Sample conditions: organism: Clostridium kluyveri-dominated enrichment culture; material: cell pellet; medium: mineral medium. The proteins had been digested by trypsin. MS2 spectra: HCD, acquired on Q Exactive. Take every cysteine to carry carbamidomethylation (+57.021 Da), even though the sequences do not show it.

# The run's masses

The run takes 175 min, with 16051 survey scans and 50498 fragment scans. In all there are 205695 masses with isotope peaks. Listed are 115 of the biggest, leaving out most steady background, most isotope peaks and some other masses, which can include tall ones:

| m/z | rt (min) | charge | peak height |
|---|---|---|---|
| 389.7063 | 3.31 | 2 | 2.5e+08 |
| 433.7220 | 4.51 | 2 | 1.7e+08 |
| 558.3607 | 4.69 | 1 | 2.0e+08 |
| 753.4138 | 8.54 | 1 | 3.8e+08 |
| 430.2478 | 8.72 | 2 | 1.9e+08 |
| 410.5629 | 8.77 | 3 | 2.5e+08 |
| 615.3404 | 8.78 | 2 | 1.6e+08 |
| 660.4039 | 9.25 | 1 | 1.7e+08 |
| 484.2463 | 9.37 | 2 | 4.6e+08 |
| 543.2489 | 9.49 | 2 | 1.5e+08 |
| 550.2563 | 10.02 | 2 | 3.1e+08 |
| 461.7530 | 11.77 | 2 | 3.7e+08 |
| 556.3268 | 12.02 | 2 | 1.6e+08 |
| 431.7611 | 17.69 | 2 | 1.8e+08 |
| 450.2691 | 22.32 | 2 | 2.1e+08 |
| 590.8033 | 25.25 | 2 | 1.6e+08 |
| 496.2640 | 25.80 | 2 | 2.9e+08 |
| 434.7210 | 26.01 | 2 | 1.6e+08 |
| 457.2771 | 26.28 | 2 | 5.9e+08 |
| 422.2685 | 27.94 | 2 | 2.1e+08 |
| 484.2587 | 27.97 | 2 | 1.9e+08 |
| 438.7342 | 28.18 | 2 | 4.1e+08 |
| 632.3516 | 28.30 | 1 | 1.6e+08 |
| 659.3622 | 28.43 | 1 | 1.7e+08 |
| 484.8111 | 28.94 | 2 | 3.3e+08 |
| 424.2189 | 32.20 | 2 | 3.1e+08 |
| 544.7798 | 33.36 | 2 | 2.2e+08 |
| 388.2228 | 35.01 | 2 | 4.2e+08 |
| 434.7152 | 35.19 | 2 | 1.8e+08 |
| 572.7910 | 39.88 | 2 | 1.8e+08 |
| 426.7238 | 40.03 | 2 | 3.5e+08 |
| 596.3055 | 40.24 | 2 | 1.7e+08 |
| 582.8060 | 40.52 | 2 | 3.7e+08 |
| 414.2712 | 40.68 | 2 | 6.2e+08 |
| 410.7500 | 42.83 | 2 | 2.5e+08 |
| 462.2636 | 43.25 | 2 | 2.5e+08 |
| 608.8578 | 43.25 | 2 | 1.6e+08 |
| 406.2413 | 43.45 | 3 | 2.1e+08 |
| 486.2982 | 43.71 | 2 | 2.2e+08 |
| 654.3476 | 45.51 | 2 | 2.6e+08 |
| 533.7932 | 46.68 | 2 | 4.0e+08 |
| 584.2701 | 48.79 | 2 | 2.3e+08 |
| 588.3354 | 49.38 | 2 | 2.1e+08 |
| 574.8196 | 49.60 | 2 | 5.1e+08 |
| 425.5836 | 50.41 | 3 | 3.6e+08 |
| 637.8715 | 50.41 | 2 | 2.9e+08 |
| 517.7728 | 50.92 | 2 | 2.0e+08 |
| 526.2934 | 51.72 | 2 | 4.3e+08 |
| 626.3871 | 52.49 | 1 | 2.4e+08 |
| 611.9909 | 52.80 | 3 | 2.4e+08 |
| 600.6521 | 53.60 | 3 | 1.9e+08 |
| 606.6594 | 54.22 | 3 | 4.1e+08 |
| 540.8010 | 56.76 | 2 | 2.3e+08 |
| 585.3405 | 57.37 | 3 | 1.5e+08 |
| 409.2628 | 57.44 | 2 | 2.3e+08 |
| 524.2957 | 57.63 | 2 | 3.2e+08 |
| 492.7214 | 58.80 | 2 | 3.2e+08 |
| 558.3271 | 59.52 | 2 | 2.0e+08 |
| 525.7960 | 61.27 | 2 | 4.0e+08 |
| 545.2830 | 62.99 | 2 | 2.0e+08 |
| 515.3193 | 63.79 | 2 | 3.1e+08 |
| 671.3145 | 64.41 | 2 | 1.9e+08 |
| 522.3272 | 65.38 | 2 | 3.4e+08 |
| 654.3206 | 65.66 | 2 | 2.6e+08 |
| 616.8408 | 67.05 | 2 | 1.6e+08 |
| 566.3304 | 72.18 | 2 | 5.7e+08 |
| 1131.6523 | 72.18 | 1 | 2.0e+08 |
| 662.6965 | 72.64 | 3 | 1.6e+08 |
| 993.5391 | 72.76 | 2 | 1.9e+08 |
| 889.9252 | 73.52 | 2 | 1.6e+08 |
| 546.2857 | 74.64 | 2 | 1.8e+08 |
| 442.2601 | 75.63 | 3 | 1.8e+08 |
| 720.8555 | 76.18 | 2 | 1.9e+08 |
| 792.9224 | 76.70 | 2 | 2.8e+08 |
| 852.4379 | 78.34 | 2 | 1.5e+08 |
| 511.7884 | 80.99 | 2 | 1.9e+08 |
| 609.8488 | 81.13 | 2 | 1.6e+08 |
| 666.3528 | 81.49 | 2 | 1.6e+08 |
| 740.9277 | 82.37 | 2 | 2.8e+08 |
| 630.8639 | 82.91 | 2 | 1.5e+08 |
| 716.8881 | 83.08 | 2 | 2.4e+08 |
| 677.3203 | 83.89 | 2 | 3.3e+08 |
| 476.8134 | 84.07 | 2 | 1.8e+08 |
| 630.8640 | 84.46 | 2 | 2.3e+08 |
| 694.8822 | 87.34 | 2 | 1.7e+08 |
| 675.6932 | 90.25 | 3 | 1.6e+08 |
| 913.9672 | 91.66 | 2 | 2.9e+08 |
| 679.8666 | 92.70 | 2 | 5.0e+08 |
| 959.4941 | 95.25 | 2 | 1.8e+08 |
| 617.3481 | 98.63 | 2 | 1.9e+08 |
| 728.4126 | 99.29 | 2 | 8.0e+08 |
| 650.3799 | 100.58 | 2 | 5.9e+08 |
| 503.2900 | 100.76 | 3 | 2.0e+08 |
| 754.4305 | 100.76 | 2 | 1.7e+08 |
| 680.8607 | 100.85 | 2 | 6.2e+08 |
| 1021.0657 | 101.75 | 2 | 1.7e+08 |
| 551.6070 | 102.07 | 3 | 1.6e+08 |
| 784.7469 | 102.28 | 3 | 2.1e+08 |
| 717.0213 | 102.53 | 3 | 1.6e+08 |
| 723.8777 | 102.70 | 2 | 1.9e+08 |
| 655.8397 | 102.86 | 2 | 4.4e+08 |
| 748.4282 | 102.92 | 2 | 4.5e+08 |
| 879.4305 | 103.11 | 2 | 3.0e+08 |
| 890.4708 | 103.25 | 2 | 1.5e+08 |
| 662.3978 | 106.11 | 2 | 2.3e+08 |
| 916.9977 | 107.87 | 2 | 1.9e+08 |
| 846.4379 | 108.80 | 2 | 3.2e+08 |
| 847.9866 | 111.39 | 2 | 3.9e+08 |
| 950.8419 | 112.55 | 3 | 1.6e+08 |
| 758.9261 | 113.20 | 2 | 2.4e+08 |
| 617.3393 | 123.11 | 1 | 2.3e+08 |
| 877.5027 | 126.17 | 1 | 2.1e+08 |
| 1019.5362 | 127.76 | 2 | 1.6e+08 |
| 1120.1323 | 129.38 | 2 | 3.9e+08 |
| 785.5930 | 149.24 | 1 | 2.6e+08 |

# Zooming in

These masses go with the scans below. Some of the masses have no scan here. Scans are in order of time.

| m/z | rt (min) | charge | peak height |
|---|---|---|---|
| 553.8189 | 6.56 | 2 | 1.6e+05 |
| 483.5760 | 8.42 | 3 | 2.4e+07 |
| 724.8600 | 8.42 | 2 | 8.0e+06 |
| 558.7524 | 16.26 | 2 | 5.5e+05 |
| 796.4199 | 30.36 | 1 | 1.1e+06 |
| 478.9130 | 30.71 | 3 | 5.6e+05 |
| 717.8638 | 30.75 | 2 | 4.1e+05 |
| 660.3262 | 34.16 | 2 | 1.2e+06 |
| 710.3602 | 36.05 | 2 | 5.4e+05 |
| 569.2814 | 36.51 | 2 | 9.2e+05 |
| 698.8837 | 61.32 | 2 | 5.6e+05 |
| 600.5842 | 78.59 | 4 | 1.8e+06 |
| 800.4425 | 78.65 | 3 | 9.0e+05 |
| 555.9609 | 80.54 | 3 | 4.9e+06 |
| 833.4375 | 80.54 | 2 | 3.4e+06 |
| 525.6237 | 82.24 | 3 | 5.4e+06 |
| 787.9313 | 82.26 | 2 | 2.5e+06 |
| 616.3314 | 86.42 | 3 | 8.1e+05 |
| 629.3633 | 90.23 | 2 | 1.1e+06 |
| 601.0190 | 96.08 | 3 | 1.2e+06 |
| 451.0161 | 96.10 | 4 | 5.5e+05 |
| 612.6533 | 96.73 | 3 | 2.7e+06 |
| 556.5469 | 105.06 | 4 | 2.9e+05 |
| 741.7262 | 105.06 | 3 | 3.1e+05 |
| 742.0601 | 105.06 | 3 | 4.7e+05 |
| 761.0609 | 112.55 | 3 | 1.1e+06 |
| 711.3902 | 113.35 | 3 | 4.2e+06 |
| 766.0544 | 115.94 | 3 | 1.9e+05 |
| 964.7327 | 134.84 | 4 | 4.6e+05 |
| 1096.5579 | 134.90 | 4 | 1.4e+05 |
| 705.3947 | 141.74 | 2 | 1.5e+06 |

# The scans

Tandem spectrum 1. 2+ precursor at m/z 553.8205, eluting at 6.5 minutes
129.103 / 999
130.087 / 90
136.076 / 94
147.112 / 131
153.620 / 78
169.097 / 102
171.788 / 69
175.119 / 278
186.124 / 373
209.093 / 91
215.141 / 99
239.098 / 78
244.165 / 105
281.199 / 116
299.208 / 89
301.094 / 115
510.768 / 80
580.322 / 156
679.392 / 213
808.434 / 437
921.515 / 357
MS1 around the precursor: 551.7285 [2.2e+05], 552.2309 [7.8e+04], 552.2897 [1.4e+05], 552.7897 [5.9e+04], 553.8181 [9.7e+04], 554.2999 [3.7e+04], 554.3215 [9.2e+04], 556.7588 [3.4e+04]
What each peak is: 175.12 is y1 +R, 580.32 is y4 +YNK, 679.39 is y5 +V, 808.43 is y6 +E, 921.52 is y7 +I, 186.12 is b2 +GK, 299.21 is b3 +I, 169.10 is b2-NH3, 281.20 is b3-H2O, 136.08 is imm. Y
Best match: GKIEVYNKR - very likely

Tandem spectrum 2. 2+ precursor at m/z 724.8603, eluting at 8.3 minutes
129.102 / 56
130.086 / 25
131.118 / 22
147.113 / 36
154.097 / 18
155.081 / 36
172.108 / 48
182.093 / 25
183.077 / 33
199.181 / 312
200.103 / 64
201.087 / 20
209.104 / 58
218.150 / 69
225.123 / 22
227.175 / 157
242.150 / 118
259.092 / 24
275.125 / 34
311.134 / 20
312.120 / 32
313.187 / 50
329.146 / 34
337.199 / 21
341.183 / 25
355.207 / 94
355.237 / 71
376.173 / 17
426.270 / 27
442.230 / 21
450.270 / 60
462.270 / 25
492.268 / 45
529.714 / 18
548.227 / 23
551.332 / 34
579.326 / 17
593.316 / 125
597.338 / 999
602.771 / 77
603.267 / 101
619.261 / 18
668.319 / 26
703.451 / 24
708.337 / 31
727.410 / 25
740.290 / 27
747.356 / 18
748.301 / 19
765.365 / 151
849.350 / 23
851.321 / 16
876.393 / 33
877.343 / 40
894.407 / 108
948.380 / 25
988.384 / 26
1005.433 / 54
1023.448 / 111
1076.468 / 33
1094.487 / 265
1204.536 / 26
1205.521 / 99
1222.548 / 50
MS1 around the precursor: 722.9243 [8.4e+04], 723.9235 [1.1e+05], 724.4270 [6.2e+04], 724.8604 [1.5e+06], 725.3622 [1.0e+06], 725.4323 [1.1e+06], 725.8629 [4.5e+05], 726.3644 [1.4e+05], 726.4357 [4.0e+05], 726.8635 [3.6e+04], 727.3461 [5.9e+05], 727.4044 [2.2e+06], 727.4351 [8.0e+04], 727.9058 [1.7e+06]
What each peak is: 147.11 is y1 +K, 218.15 is y2 +A, 355.21 is y3 +H, 492.27 is y4 +H, 593.32 is y5 +T, 708.34 is y6 +D, 765.37 is y7 +G, 894.41 is y8 +E, 1023.45 is y9 +E, 1094.49 is y10 +A, 1222.55 is y11 +Q, 668.32 is y12^2+ +L, 227.18 is b2 +IL, 355.24 is b3 +Q, 426.27 is b4 +A, 129.10 is y1-H2O, 130.09 is y1-NH3, 337.20 is y3-H2O, 747.36 is y7-H2O, 876.39 is y8-H2O, 1005.43 is y9-H2O, 1076.47 is y10-H2O, 1204.54 is y11-H2O, 1205.52 is y11-NH3, 602.77 is y11-H2O^2+, 603.27 is y11-NH3^2+, 199.18 is a2, 172.11 is int QA-CO, 183.08 is int AE-H2O, 200.10 is int QA, 201.09 is int AE, 209.10 is int HA, 242.15 is int LQ, 259.09 is int EE, 275.13 is int HH, 311.13 is int QAE-H2O, 313.19 is int LQA, 329.15 is int QAE, 376.17 is int THH, 442.23 is int LQAE
Best match: ILQAEEGDTHHAK - near certain

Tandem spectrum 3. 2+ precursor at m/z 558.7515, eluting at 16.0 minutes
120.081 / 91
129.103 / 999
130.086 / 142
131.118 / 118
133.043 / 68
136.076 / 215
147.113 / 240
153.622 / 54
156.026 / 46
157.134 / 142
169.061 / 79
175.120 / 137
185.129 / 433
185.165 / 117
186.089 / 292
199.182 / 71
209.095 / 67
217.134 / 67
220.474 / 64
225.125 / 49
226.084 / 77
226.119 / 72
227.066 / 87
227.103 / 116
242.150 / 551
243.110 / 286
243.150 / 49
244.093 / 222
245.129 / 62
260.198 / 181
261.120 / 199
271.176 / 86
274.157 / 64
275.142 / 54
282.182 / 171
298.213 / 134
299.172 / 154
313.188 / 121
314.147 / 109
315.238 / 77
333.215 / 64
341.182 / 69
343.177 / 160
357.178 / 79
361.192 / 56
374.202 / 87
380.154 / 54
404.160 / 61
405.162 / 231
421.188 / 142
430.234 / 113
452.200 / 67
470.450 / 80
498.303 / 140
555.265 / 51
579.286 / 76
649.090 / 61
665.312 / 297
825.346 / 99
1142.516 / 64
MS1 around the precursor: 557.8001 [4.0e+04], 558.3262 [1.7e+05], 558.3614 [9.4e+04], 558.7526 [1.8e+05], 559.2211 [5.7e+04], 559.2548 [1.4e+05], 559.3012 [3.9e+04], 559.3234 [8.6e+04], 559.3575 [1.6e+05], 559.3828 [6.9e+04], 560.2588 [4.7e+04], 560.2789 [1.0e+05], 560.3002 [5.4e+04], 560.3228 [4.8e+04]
What each peak is: 147.11 is y1 +K, 421.19 is y3 +CN, 665.31 is y5 +PF, 825.35 is y6 +C, 452.20 is b3 +KYC, 129.10 is y1-H2O, 130.09 is y1-NH3, 404.16 is y3-NH3, 274.16 is b2-H2O, 275.14 is b2-NH3, 120.08 is imm. F, 133.04 is imm. C(cam), 136.08 is imm. Y
Best match: KYCPFCNK - very likely

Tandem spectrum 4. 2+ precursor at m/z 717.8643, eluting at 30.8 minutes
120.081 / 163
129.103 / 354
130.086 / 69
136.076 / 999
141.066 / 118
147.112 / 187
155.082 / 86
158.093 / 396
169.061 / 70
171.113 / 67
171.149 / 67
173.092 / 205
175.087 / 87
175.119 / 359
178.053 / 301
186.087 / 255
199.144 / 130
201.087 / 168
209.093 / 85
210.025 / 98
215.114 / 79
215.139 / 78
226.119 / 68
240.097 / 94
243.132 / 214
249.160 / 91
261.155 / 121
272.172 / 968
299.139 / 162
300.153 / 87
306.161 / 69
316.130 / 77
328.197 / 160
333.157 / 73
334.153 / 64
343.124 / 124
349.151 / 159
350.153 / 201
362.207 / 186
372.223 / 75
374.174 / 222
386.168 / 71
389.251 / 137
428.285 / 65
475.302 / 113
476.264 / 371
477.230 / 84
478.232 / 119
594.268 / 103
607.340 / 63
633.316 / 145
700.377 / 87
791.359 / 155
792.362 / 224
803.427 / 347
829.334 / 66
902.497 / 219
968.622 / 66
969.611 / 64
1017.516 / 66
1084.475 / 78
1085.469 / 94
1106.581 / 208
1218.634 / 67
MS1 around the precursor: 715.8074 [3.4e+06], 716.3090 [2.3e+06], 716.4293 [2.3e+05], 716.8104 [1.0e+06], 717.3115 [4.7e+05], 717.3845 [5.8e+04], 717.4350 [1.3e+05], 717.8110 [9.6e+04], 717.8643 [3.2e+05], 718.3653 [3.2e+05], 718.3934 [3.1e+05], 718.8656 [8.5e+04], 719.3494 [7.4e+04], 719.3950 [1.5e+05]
What each peak is: 147.11 is y1 +K, 389.25 is y3 +NK, 633.32 is y5 +ED, 803.43 is y7 +GI, 902.50 is y8 +V, 1106.58 is y10 +GF, 201.09 is b2 +AE, 386.17 is b4 +QG, 129.10 is y1-H2O, 130.09 is y1-NH3, 372.22 is y3-NH3, 173.09 is a2, 120.08 is imm. F
Best match: AEQGFVGIEDNKK - near certain

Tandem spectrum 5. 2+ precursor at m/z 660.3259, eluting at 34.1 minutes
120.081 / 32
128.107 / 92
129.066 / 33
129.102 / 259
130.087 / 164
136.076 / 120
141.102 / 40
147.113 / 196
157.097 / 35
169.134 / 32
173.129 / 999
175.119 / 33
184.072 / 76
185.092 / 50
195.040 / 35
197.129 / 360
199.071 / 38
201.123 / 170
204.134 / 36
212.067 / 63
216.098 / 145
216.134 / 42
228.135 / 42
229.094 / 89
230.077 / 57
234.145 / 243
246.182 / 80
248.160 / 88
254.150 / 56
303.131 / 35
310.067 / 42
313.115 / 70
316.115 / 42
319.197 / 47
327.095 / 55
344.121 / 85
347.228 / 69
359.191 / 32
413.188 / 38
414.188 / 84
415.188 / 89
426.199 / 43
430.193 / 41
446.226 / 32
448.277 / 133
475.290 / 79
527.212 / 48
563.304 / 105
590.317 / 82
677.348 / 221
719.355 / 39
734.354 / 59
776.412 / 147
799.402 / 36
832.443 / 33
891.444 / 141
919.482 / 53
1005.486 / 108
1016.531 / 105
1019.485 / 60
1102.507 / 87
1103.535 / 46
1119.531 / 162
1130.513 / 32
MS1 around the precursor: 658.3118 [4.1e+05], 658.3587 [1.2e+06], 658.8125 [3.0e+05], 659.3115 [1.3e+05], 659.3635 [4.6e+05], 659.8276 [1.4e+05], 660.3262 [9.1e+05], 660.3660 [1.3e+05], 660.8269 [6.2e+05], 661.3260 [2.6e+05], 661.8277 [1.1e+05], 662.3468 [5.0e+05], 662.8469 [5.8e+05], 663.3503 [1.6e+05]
What each peak is: 147.11 is y1 +K, 234.15 is y2 +S, 347.23 is y3 +I, 448.28 is y4 +T, 563.30 is y5 +D, 677.35 is y6 +N, 776.41 is y7 +V, 891.44 is y8 +D, 446.23 is y8^2+, 1005.49 is y9 +N, 1119.53 is y10 +N, 201.12 is b2 +SI, 129.10 is y1-H2O, 130.09 is y1-NH3, 216.13 is y2-H2O, 1102.51 is y10-NH3, 527.21 is b5-NH3, 173.13 is a2, 228.14 is int IN, 229.09 is int NN, 230.08 is int ND, 344.12 is int NND, 430.19 is int VNDT
Best match: SINNDVNDTISK - near certain

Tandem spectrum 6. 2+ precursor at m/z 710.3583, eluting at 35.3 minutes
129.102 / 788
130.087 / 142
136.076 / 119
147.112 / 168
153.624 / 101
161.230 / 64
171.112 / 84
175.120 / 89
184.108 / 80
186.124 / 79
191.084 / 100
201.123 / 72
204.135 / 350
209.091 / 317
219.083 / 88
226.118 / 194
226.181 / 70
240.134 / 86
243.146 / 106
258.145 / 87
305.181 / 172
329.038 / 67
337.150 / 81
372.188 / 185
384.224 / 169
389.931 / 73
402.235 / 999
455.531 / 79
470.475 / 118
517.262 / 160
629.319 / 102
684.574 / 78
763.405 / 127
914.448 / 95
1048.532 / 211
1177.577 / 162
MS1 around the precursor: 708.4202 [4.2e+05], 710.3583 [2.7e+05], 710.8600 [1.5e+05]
What each peak is: 147.11 is y1 +K, 204.14 is y2 +G, 305.18 is y3 +T, 402.24 is y4 +P, 517.26 is y5 +D, 763.41 is y7 +FV, 1048.53 is y10 +GEV, 1177.58 is y11 +E, 243.15 is b2 +NK, 372.19 is b3 +E, 129.10 is y1-H2O, 130.09 is y1-NH3, 186.12 is y2-H2O, 384.22 is y4-H2O, 226.12 is b2-NH3, 240.13 is int KE-H2O, 258.15 is int KE
Best match: NKEGEVFVDPTGK - near certain

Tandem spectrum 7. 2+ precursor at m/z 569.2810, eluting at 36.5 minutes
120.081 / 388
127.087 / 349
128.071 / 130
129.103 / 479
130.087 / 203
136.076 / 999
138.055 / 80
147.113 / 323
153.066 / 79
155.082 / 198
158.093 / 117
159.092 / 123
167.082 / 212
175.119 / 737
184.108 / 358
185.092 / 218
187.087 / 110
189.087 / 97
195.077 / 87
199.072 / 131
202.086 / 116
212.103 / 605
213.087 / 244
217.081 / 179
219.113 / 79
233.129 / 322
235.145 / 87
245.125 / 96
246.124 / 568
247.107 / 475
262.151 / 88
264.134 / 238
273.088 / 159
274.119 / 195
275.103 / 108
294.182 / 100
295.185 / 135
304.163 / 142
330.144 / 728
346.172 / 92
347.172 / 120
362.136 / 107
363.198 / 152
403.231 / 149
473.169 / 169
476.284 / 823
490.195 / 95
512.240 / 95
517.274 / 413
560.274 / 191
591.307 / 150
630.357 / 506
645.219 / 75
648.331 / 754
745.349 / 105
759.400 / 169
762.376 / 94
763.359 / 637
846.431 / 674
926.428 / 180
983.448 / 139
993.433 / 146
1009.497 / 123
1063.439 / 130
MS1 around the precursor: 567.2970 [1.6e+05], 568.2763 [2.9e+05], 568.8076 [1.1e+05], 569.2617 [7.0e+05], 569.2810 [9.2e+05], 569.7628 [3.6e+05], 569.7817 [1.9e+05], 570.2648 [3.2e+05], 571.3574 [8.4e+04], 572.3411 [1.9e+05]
What each peak is: 175.12 is y1 +R, 304.16 is y2 +E, 403.23 is y3 +V, 517.27 is y4 +N, 630.36 is y5 +L, 759.40 is y6 +E, 846.43 is y7 +S, 1009.50 is y8 +Y, 158.09 is y1-NH3, 274.12 is b2-H2O, 275.10 is b2-NH3, 362.14 is b3-NH3, 490.20 is b4-H2O, 264.13 is a2, 560.27 is prec-H2O^2+, 136.08 is imm. Y
Best match: QYSELNVER - near certain

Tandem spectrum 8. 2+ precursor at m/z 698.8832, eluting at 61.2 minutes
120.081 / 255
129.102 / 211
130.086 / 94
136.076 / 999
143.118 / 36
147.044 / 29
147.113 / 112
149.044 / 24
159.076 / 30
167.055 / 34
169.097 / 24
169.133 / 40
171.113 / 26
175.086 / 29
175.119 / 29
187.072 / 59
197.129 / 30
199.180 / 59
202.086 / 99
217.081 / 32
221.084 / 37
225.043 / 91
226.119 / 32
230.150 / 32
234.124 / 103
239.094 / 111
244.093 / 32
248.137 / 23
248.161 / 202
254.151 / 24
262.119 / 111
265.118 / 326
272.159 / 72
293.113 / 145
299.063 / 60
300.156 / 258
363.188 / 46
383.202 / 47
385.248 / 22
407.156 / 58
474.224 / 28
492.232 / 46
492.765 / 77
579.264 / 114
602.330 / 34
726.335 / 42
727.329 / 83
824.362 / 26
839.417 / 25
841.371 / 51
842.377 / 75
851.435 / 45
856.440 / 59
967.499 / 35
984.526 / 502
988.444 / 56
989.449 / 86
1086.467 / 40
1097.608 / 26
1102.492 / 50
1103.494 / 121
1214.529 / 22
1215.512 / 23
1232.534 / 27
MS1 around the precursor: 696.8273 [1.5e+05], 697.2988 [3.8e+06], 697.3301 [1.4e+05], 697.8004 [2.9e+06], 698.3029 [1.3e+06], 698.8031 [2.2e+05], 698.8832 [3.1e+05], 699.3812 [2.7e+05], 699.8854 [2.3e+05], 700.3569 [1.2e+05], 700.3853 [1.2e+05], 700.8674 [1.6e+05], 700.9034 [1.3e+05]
What each peak is: 147.11 is y1 +K, 602.33 is y5, 984.53 is y8 +PER, 492.77 is y8^2+, 1097.61 is y9 +I, 187.07 is b2 +AD, 300.16 is b3 +L, 129.10 is y1-H2O, 130.09 is y1-NH3, 967.50 is y8-NH3, 159.08 is a2, 272.16 is a3, 383.20 is int PER, 120.08 is imm. F
Best match: ADLIPERPPFNK - likely

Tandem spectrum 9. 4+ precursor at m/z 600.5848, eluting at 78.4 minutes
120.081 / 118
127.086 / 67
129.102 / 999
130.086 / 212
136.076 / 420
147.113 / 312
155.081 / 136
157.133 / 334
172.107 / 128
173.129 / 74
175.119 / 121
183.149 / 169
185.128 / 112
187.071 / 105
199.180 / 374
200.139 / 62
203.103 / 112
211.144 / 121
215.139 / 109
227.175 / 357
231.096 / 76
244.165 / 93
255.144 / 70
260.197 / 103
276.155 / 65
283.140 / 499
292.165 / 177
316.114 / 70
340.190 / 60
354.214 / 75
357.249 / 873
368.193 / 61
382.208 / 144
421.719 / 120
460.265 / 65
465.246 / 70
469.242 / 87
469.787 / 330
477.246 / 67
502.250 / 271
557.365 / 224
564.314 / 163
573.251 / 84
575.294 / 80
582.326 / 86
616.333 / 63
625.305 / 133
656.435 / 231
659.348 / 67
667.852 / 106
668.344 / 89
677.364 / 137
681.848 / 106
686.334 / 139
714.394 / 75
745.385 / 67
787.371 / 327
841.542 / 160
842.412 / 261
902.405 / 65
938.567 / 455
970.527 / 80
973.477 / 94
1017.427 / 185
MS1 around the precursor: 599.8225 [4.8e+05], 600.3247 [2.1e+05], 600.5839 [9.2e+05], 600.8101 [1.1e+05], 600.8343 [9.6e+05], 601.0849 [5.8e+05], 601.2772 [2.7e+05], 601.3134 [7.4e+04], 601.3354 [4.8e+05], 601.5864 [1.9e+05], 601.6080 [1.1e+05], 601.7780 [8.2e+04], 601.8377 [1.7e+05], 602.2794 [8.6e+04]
What each peak is: 147.11 is y1 +K, 260.20 is y2 +L, 357.25 is y3 +P, 557.37 is y5 +SI, 656.44 is y6 +V, 938.57 is y9 +PGQ, 469.79 is y9^2+, 292.17 is b2 +YK, 477.25 is b4 +GQ, 677.36 is b6 +SI, 625.31 is b11^2+, 681.85 is b12^2+ +L, 129.10 is y1-H2O, 130.09 is y1-NH3, 659.35 is b6-H2O, 283.14 is int PGQ, 316.11 is int EGE, 382.21 is int VPGQ, 469.24 is int PGQVS, 582.33 is int PGQVSI, 136.08 is imm. Y
Best match: YKGQSIKEGEELVPGQVSIPLK - near certain

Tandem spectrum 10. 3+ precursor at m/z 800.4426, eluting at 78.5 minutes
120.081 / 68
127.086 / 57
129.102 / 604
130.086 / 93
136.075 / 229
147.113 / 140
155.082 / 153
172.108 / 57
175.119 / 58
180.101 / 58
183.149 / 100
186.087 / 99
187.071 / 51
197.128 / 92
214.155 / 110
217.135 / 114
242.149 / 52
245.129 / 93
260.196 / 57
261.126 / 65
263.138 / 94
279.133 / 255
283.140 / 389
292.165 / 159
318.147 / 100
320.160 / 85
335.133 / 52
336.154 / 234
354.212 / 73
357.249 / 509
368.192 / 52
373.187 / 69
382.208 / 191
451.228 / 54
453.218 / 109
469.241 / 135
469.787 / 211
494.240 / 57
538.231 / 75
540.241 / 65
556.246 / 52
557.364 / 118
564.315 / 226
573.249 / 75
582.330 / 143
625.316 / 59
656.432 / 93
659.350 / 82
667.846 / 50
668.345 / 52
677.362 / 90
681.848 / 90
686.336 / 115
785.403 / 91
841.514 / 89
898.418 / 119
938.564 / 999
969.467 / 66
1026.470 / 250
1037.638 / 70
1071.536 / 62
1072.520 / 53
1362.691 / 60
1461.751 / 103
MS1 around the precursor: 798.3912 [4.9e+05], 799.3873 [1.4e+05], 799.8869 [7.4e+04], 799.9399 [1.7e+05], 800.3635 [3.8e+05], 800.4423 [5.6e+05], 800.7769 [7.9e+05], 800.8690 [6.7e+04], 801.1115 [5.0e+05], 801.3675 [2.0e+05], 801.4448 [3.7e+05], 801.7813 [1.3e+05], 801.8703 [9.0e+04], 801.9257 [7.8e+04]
The same neutral mass as scan 9, in a different charge state and at about the same time. Recurring here: scan 9's b12^2+, y1, y2, y3, y5, y6, y9 and y9^2+.
What each peak is: 147.11 is y1 +K, 260.20 is y2 +L, 357.25 is y3 +P, 557.36 is y5 +SI, 656.43 is y6 +V, 841.51 is y8 +GQ, 938.56 is y9 +P, 469.79 is y9^2+, 1037.64 is y10 +V, 292.17 is b2 +YK, 677.36 is b6, 1362.69 is b12, 681.85 is b12^2+, 1461.75 is b13 +V, 129.10 is y1-H2O, 130.09 is y1-NH3, 659.35 is b6-H2O, 283.14 is int PGQ, 382.21 is int VPGQ, 469.24 is int PGQVS, 136.08 is imm. Y
Best match: YKGQSIKEGEELVPGQVSIPLK - near certain

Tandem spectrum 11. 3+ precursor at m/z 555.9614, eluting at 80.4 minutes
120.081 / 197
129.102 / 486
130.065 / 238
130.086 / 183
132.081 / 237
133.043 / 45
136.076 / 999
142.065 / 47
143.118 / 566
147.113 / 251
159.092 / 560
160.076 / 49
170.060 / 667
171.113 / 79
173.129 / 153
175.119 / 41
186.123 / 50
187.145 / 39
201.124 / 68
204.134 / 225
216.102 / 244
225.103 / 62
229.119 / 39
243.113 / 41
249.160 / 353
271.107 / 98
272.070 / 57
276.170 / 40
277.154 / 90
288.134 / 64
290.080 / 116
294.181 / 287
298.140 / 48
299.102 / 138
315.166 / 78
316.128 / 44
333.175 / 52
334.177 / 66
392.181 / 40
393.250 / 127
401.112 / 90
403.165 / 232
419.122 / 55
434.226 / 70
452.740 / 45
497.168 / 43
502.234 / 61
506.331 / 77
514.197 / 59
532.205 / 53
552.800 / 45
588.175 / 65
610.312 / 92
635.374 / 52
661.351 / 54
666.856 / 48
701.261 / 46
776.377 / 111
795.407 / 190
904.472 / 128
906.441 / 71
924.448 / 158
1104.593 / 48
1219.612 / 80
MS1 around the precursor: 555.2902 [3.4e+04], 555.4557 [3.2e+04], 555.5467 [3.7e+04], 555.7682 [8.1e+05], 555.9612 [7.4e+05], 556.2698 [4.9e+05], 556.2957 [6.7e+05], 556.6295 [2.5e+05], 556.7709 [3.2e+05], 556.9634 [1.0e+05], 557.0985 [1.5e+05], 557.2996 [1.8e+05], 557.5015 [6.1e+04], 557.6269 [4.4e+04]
What each peak is: 147.11 is y1 +K, 204.13 is y2 +G, 333.18 is y3 +E, 434.23 is y4 +T, 661.35 is y6 +NL, 776.38 is y7 +D, 904.47 is y8 +K, 452.74 is y8^2+, 1104.59 is y10 +SI, 552.80 is y10^2+, 1219.61 is y11 +D, 610.31 is y11^2+, 666.86 is y12^2+ +I, 171.11 is b2 +GL, 334.18 is b3 +Y, 129.10 is y1-H2O, 130.09 is y1-NH3, 186.12 is y2-H2O, 315.17 is y3-H2O, 143.12 is a2, 392.18 is int YID, 136.08 is imm. Y
Best match: GLYIDSIKDNLTEGK - near certain

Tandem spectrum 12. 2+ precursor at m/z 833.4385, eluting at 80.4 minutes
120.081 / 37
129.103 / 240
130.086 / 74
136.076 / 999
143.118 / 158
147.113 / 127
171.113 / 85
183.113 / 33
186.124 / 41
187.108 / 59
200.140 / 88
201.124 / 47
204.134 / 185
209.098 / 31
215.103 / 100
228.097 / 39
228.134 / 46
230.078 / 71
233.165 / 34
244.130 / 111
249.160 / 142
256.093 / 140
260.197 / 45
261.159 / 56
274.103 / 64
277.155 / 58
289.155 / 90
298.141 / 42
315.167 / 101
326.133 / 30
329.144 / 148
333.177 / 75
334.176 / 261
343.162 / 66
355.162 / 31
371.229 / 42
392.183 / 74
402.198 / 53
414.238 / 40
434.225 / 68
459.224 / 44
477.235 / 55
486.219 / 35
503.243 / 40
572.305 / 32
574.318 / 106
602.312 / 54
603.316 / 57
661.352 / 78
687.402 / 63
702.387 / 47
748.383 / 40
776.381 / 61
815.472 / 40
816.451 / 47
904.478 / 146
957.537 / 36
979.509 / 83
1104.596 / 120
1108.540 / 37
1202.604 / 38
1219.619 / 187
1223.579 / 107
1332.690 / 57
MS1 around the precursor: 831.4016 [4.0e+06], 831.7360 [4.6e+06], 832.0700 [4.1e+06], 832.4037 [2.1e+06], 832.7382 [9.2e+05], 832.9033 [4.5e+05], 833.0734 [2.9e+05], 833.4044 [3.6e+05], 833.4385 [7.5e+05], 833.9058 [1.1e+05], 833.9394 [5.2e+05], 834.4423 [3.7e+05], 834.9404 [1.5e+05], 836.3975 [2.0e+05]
Same neutral mass as scan 11, in a different charge state and at about the same time. Shared peaks include that scan's y2, y3, y4, y6, y7, y8, y10 and y11.
What each peak is: 147.11 is y1 +K, 204.13 is y2 +G, 333.18 is y3 +E, 434.23 is y4 +T, 661.35 is y6 +NL, 776.38 is y7 +D, 904.48 is y8 +K, 1104.60 is y10 +SI, 1219.62 is y11 +D, 1332.69 is y12 +I, 748.38 is y13^2+ +Y, 171.11 is b2 +GL, 334.18 is b3 +Y, 129.10 is y1-H2O, 130.09 is y1-NH3, 186.12 is y2-H2O, 187.11 is y2-NH3, 315.17 is y3-H2O, 143.12 is a2, 183.11 is int SI-H2O, 200.14 is int NL-CO, 201.12 is int SI, 228.13 is int NL, 230.08 is int DN, 244.13 is int KD, 249.16 is int LY-CO, 277.16 is int LY, 343.16 is int DNL, 392.18 is int YID, 136.08 is imm. Y
Best match: GLYIDSIKDNLTEGK - near certain

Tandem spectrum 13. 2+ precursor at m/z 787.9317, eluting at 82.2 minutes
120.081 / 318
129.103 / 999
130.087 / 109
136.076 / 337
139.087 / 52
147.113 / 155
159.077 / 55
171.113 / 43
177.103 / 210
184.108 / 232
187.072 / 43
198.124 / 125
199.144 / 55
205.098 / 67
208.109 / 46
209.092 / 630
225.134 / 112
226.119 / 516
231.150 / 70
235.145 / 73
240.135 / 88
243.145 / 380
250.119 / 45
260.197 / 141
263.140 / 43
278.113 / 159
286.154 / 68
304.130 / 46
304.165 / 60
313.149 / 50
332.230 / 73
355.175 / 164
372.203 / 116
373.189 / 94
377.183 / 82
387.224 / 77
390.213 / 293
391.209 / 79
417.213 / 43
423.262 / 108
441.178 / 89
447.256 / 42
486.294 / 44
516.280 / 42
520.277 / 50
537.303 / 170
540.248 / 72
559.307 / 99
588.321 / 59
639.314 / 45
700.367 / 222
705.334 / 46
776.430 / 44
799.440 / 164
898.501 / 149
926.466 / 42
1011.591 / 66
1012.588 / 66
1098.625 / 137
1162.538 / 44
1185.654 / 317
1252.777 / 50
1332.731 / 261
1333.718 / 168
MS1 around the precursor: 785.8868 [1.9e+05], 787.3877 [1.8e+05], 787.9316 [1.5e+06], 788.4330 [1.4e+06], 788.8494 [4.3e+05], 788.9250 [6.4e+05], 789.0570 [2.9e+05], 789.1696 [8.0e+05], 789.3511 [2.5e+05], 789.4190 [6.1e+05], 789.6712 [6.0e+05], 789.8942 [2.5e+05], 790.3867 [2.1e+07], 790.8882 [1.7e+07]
What each peak is: 147.11 is y1 +K, 260.20 is y2 +I, 423.26 is y3 +Y, 537.30 is y4 +N, 700.37 is y5 +Y, 799.44 is y6 +V, 898.50 is y7 +V, 1011.59 is y8 +I, 1098.63 is y9 +S, 1185.65 is y10 +S, 1332.73 is y11 +F, 243.15 is b2 +NK, 390.21 is b3 +F, 776.43 is b7, 129.10 is y1-H2O, 130.09 is y1-NH3, 520.28 is y4-NH3, 225.13 is b2-H2O, 226.12 is b2-NH3, 372.20 is b3-H2O, 373.19 is b3-NH3, 199.14 is int VV, 235.15 is int VY-CO, 250.12 is int YN-CO, 263.14 is int VY, 278.11 is int YN, 377.18 is int VYN, 387.22 is int SSIV, 441.18 is int YNY, 540.25 is int VYNY, 120.08 is imm. F, 136.08 is imm. Y, 1012.59 is y8 13C
Best match: NKFSSIVVYNYIK - near certain

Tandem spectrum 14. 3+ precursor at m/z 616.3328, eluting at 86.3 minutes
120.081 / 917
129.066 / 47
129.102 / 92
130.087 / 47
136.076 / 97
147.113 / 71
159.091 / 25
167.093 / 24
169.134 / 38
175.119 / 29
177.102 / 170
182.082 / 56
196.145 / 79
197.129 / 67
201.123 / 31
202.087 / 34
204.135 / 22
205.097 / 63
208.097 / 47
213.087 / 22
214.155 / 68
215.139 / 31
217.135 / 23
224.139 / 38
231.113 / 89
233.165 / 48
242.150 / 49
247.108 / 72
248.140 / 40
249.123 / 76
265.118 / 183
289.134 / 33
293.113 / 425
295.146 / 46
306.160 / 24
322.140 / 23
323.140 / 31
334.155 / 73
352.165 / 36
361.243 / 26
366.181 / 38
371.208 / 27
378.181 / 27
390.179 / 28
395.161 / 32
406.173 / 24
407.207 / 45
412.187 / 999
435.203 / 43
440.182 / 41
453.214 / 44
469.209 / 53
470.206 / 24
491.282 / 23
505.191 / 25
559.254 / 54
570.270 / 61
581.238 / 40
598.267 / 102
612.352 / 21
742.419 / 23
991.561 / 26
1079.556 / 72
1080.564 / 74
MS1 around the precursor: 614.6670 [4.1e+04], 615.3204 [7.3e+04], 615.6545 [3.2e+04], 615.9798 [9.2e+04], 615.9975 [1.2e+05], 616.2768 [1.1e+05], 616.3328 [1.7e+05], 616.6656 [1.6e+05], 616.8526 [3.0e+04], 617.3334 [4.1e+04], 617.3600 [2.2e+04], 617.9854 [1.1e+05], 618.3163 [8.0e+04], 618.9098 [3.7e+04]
What each peak is: 147.11 is y1 +K, 361.24 is y3 +TL, 1079.56 is y9, 242.15 is b2 +QI, 129.10 is y1-H2O, 130.09 is y1-NH3, 224.14 is b2-H2O, 371.21 is b3-H2O, 612.35 is b6-H2O, 570.27 is b10-NH3^2+, 214.16 is a2, 505.19 is int PEYD, 120.08 is imm. F, 136.08 is imm. Y, 1080.56 is y9 13C
Best match: QIFIAGHPEYDTLTLK selected as M+1 - toss-up

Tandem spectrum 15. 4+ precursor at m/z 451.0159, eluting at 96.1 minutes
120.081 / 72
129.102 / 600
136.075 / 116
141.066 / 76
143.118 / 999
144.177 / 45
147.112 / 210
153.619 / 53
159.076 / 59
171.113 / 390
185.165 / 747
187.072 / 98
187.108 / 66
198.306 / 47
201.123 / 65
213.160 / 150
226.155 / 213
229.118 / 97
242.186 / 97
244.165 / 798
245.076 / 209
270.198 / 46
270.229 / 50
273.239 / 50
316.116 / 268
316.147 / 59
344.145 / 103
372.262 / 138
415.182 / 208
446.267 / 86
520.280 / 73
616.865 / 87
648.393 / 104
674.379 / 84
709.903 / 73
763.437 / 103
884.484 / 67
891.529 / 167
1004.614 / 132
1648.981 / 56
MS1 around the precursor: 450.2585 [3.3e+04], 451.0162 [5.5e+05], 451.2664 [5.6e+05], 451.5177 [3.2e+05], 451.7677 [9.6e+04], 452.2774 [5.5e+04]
What each peak is: 147.11 is y1 +K, 244.17 is y2 +P, 372.26 is y3 +K, 763.44 is y6 +DLY, 891.53 is y7 +K, 446.27 is y7^2+, 1004.61 is y8 +L, 616.87 is y10^2+ +EV, 674.38 is y11^2+ +D, 709.90 is y12^2+ +A, 171.11 is b2 +AV, 129.10 is y1-H2O, 226.16 is y2-H2O, 143.12 is a2, 159.08 is int AD-CO, 185.17 is int VL-CO, 187.07 is int AD, 201.12 is int EV-CO, 213.16 is int VL, 229.12 is int EV, 242.19 is int LK, 245.08 is int DE, 316.12 is int ADE, 344.15 is int DEV, 415.18 is int VADE, 520.28 is int KDLY, 136.08 is imm. Y
Best match: AVLVADEVLKDLYKPK - near certain

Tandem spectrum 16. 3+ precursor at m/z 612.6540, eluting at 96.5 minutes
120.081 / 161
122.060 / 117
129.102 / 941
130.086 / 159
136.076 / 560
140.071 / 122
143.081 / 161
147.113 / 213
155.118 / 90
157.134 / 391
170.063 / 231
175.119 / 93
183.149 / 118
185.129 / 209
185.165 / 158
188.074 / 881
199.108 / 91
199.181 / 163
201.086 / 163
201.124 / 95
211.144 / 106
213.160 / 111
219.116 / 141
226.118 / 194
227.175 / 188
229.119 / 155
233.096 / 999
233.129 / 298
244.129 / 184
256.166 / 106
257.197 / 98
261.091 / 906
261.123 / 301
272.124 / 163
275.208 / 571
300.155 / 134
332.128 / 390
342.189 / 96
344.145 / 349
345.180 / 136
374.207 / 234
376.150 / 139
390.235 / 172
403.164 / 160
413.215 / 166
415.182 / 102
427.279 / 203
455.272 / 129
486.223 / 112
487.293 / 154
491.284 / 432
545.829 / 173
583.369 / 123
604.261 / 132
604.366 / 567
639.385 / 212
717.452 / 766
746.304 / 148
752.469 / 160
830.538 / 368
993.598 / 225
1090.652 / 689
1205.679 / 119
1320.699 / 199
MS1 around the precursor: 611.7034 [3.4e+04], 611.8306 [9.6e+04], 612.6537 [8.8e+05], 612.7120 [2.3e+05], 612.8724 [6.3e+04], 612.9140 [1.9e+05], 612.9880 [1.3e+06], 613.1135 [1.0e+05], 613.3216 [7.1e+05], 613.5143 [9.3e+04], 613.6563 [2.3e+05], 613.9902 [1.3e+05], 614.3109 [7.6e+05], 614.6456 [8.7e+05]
What each peak is: 147.11 is y1 +K, 275.21 is y2 +K, 390.24 is y3 +D, 491.28 is y4 +T, 604.37 is y5 +I, 717.45 is y6 +L, 830.54 is y7 +I, 993.60 is y8 +Y, 1090.65 is y9 +P, 545.83 is y9^2+, 1205.68 is y10 +D, 1320.70 is y11 +D, 261.09 is b2 +ME, 332.13 is b3 +A, 403.16 is b4 +A, 746.30 is b7 +LDD, 129.10 is y1-H2O, 130.09 is y1-NH3, 257.20 is y2-H2O, 233.10 is a2, 143.08 is int AA, 157.13 is int AL-CO, 185.13 is int AL, 199.18 is int IL-CO, 201.09 is int EA, 201.12 is int LD-CO, 227.18 is int IL, 229.12 is int LD, 233.13 is int PY-CO, 244.13 is int DK, 256.17 is int AAL, 261.12 is int PY, 272.12 is int EAA, 300.16 is int ALD, 344.15 is int LDD, 345.18 is int TDK, 374.21 is int PYI, 376.15 is int DPY, 415.18 is int ALDD, 487.29 is int PYIL, 136.08 is imm. Y
Best match: MEAALDDPYILITDKK - likely

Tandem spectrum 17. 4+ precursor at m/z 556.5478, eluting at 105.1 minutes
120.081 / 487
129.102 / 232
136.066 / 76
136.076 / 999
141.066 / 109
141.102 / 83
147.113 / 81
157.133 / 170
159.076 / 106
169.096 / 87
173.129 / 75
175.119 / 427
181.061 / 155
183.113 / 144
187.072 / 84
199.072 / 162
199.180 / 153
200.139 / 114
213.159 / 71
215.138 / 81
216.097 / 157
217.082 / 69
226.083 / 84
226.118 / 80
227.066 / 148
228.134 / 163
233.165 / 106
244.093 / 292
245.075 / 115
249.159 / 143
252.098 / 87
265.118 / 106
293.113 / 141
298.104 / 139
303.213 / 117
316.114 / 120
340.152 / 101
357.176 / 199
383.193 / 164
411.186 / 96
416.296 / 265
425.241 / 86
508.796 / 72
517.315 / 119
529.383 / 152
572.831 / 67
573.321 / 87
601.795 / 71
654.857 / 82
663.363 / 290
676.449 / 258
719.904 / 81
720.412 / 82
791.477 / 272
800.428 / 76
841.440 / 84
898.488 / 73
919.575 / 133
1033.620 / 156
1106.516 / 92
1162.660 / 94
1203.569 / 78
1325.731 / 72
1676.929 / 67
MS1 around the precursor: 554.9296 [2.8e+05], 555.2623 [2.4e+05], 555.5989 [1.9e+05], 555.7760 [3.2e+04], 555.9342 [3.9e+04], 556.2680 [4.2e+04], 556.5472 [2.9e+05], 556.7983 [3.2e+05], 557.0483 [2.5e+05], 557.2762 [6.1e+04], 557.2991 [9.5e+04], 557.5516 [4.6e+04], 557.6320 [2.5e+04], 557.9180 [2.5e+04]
What each peak is: 175.12 is y1 +R, 303.21 is y2 +K, 416.30 is y3 +I, 529.38 is y4 +L, 676.45 is y5 +F, 791.48 is y6 +D, 919.58 is y7 +K, 1033.62 is y8 +N, 517.32 is y8^2+, 1162.66 is y9 +E, 1325.73 is y10 +Y, 663.36 is y10^2+, 719.90 is y11^2+ +I, 841.44 is y13^2+ +NE, 245.08 is b2 +ED, 316.11 is b3 +A, 200.14 is y3-NH3^2+, 508.80 is y8-NH3^2+, 572.83 is y9-H2O^2+, 573.32 is y9-NH3^2+, 654.86 is y10-NH3^2+, 227.07 is b2-H2O, 298.10 is b3-H2O, 411.19 is b4-H2O, 217.08 is a2, 159.08 is int DA-CO, 187.07 is int DA, 216.10 is int NE-CO, 226.08 is int NE-H2O, 228.13 is int LN, 244.09 is int NE, 265.12 is int YE-CO, 293.11 is int YE, 357.18 is int LNE, 120.08 is imm. F, 136.08 is imm. Y
Best match: EDALLNEIYENKDFLIKR - near certain

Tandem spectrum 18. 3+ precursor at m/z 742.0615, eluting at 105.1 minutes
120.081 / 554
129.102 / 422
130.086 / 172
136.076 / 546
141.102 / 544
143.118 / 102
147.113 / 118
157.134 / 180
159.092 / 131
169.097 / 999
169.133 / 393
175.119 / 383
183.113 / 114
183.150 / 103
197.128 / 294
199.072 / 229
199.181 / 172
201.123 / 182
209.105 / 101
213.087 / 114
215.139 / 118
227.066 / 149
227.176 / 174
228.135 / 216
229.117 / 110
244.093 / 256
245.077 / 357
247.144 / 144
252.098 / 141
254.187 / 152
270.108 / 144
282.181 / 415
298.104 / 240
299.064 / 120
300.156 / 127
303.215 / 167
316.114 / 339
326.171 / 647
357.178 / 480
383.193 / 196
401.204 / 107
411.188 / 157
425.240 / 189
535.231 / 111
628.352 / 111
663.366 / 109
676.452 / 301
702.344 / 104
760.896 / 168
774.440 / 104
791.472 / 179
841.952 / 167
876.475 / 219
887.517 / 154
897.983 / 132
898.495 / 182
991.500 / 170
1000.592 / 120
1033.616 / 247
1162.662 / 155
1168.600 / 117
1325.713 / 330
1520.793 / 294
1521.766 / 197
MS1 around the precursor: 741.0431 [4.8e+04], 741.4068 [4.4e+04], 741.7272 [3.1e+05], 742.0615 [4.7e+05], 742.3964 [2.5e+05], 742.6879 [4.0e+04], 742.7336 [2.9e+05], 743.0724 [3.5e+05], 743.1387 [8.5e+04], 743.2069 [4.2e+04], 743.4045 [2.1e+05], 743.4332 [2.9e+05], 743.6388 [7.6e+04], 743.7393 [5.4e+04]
What each peak is: 175.12 is y1 +R, 303.22 is y2 +K, 676.45 is y5 +FLI, 791.47 is y6 +D, 1033.62 is y8 +NK, 1162.66 is y9 +E, 1325.71 is y10 +Y, 663.37 is y10^2+, 897.98 is y14^2+, 245.08 is b2 +ED, 316.11 is b3 +A, 774.44 is y6-NH3, 227.07 is b2-H2O, 298.10 is b3-H2O, 411.19 is b4-H2O, 300.16 is int DAL, 357.18 is int LNE, 120.08 is imm. F, 136.08 is imm. Y
Best match: EDALLNEIYENKDFLIKR selected as M+1 - very likely / EDALLN(+0.98)EIYENKDFLIKR - long shot

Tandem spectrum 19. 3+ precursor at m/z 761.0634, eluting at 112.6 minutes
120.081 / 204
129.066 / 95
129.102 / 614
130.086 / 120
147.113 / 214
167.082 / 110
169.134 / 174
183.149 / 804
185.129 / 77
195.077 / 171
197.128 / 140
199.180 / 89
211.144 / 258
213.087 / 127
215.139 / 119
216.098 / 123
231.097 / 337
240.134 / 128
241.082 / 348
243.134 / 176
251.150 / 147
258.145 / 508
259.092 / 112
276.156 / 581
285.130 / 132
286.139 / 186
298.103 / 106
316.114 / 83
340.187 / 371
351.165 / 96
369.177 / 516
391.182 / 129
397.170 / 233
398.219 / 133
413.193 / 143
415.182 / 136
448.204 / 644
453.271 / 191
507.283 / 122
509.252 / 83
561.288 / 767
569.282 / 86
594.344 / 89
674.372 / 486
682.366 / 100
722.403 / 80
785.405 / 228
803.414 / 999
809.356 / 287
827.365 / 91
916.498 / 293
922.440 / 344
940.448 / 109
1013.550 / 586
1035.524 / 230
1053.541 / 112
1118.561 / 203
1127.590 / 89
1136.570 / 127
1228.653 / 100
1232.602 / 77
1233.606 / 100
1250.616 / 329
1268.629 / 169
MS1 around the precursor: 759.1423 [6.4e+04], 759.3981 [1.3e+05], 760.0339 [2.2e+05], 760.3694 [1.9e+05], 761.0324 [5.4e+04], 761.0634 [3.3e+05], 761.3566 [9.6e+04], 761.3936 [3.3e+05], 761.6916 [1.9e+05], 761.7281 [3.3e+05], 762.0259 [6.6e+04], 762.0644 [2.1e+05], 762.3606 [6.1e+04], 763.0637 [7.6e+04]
What each peak is: 147.11 is y1 +K, 276.16 is y2 +E, 391.18 is y3 +D, 448.20 is y4 +G, 561.29 is y5 +L, 674.37 is y6 +I, 803.41 is y7 +E, 916.50 is y8 +I, 1013.55 is y9 +P, 507.28 is y9^2+, 1127.59 is y10 +N, 259.09 is b2 +EE, 316.11 is b3 +G, 415.18 is b4 +V, 827.37 is b7 +QFH, 940.45 is b8 +L, 1053.54 is b9 +L, 1268.63 is b11 +TN, 129.10 is y1-H2O, 130.09 is y1-NH3, 258.15 is y2-H2O, 785.41 is y7-H2O, 241.08 is b2-H2O, 298.10 is b3-H2O, 397.17 is b4-H2O, 809.36 is b7-H2O, 922.44 is b8-H2O, 1035.52 is b9-H2O, 1136.57 is b10-H2O, 569.28 is b10-NH3^2+, 1250.62 is b11-H2O, 231.10 is a2, 183.15 is int PI-CO, 197.13 is int LT-H2O, 211.14 is int PI, 215.14 is int LT, 216.10 is int TN, 243.13 is int IE, 251.15 is int HL, 286.14 is int EGV, 340.19 is int PIE, 398.22 is int FHL, 413.19 is int QFH, 453.27 is int PIEI, 120.08 is imm. F
Best match: EEGVQFHLLTNPIEILGDEK - near certain

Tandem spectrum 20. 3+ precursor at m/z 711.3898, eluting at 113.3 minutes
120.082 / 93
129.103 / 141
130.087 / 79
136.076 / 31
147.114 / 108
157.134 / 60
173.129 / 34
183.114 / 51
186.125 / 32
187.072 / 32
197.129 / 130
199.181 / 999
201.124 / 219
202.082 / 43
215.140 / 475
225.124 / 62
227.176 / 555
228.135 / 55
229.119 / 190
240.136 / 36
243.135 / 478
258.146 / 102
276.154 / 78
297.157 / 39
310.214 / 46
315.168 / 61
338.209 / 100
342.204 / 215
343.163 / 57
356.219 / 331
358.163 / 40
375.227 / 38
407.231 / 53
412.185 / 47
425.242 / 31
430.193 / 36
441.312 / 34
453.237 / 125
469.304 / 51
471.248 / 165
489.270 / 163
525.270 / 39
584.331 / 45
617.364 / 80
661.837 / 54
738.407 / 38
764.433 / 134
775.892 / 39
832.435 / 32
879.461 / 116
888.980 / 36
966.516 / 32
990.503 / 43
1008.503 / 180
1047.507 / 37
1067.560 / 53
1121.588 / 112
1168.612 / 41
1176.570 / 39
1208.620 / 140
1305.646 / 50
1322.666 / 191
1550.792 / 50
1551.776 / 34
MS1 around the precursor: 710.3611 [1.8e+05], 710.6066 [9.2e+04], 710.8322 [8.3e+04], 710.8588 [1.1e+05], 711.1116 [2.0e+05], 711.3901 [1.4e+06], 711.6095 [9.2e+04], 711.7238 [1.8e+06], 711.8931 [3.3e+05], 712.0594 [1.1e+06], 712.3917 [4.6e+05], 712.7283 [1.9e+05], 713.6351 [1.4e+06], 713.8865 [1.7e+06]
What each peak is: 147.11 is y1 +K, 276.15 is y2 +E, 375.23 is y3 +V, 489.27 is y4 +N, 617.36 is y5 +K, 764.43 is y6 +F, 879.46 is y7 +D, 1008.50 is y8 +E, 1121.59 is y9 +L, 1208.62 is y10 +S, 1322.67 is y11 +N, 661.84 is y11^2+, 775.89 is y13^2+ +DI, 832.44 is y14^2+ +L, 888.98 is y15^2+ +L, 227.18 is b2 +IL, 356.22 is b3 +E, 469.30 is b4 +L, 129.10 is y1-H2O, 130.09 is y1-NH3, 258.15 is y2-H2O, 1305.65 is y11-NH3, 338.21 is b3-H2O, 199.18 is a2, 441.31 is a4, 173.13 is int SL-CO, 183.11 is int SL-H2O, 201.12 is int SL, 202.08 is int NS, 215.14 is int LE-CO, 225.12 is int LE-H2O, 228.14 is int IN, 229.12 is int LD, 243.14 is int LE, 297.16 is int INS-H2O, 315.17 is int INS, 342.20 is int LLD, 343.16 is int DIN, 358.16 is int LED, 430.19 is int DINS, 471.25 is int ELLD, 120.08 is imm. F
Best match: ILELLDINSLEDFKNVEK - near certain

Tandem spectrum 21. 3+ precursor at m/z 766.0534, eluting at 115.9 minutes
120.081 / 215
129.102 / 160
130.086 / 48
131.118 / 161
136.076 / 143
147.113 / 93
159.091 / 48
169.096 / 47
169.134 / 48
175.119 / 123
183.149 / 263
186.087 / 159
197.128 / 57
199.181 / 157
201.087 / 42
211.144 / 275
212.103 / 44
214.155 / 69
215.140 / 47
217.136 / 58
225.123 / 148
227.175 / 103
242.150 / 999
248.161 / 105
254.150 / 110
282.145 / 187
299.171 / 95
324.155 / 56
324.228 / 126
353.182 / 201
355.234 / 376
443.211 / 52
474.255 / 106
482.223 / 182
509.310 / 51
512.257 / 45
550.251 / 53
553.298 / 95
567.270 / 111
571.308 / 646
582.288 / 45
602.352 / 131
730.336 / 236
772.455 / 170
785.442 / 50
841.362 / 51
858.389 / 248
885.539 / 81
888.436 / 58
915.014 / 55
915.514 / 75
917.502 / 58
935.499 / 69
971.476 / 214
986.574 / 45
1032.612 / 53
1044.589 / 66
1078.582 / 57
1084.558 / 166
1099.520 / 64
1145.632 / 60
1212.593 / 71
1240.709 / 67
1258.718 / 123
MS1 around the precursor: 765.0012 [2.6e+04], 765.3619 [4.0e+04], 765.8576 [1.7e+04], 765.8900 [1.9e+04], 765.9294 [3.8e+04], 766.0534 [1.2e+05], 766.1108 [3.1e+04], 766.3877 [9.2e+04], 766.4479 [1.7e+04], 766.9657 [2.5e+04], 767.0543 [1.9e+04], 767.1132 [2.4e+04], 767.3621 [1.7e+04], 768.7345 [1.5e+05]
What each peak is: 175.12 is y1 +R, 567.27 is y4 +FNM, 730.34 is y5 +Y, 858.39 is y6 +Q, 971.48 is y7 +L, 1084.56 is y8 +L, 211.14 is b2 +LP, 582.29 is b5 +NEQ, 1212.59 is b10, 841.36 is y6-NH3, 183.15 is a2, 355.23 is int LLQ, 120.08 is imm. F, 136.08 is imm. Y
Best match: LPNEQKEEMILLQYFNMR - near certain

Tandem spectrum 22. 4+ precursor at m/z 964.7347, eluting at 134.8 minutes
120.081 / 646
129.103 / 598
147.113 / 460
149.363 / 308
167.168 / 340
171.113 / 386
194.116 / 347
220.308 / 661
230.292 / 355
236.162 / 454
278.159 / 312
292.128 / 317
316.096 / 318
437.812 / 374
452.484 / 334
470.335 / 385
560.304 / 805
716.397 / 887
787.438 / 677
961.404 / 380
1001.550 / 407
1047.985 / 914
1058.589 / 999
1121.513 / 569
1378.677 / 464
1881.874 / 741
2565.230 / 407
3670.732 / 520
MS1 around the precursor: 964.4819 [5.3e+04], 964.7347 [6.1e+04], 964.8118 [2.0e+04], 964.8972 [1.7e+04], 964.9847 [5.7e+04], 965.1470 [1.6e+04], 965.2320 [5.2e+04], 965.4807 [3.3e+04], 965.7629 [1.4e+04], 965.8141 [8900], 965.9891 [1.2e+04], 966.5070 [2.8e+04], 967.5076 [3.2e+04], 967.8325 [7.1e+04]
What each peak is: 147.11 is y1 +K, 560.30 is y5, 716.40 is y7 +GV, 787.44 is y8 +A, 1001.55 is y10 +TL, 1058.59 is y11 +G, 961.40 is b8, 1047.99 is b18^2+, 1121.51 is b19^2+ +F, 129.10 is y1-H2O, 171.11 is int VA, 120.08 is imm. F
Best match: HYETTAEEILEDLQHVDAFVAGVGTAGTLAGVGENLK selected as M+1 - very likely

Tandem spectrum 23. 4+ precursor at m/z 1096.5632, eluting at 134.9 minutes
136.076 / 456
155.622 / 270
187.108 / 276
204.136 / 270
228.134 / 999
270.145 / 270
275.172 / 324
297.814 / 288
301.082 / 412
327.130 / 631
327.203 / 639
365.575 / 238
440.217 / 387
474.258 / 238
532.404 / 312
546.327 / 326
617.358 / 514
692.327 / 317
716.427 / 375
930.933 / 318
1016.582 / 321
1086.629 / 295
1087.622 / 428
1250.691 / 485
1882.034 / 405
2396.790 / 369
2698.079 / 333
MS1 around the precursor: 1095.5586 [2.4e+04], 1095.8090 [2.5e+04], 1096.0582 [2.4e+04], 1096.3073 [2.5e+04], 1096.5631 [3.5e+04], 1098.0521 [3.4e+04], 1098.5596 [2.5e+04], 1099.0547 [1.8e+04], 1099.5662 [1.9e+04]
What each peak is: none
Best match: no peptide assigned

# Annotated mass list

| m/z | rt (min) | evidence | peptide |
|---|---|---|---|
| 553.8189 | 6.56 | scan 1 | GKIEVYNKR |
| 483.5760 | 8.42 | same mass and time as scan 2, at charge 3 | ILQAEEGDTHHAK |
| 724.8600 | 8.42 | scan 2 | ILQAEEGDTHHAK |
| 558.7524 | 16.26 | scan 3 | KYCPFCNK |
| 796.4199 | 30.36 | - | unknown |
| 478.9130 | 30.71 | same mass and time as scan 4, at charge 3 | AEQGFVGIEDNKK |
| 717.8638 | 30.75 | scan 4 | AEQGFVGIEDNKK |
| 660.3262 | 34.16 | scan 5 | SINNDVNDTISK |
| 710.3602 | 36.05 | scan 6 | NKEGEVFVDPTGK |
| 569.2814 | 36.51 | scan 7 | QYSELNVER |
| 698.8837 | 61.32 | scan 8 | ADLIPERPPFNK (uncertain) |
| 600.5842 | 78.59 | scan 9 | YKGQSIKEGEELVPGQVSIPLK |
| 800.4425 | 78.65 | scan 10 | YKGQSIKEGEELVPGQVSIPLK |
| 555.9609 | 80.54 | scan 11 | GLYIDSIKDNLTEGK |
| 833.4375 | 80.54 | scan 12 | GLYIDSIKDNLTEGK |
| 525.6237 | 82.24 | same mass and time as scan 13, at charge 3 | NKFSSIVVYNYIK |
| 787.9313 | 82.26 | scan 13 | NKFSSIVVYNYIK |
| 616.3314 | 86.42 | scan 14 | QIFIAGHPEYDTLTLK selected as M+1 (only a guess) |
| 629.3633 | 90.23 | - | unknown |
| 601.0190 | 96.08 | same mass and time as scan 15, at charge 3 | AVLVADEVLKDLYKPK |
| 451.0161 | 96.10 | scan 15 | AVLVADEVLKDLYKPK |
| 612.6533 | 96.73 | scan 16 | MEAALDDPYILITDKK (uncertain) |
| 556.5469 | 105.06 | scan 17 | EDALLNEIYENKDFLIKR |
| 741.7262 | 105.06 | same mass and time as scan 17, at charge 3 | EDALLNEIYENKDFLIKR |
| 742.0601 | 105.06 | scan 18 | EDALLNEIYENKDFLIKR selected as M+1 |
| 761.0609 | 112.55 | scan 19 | EEGVQFHLLTNPIEILGDEK |
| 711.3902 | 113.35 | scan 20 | ILELLDINSLEDFKNVEK |
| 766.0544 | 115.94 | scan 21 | LPNEQKEEMILLQYFNMR |
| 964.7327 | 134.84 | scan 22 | HYETTAEEILEDLQHVDAFVAGVGTAGTLAGVGENLK selected as M+1 |
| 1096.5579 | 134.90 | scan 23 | unknown |
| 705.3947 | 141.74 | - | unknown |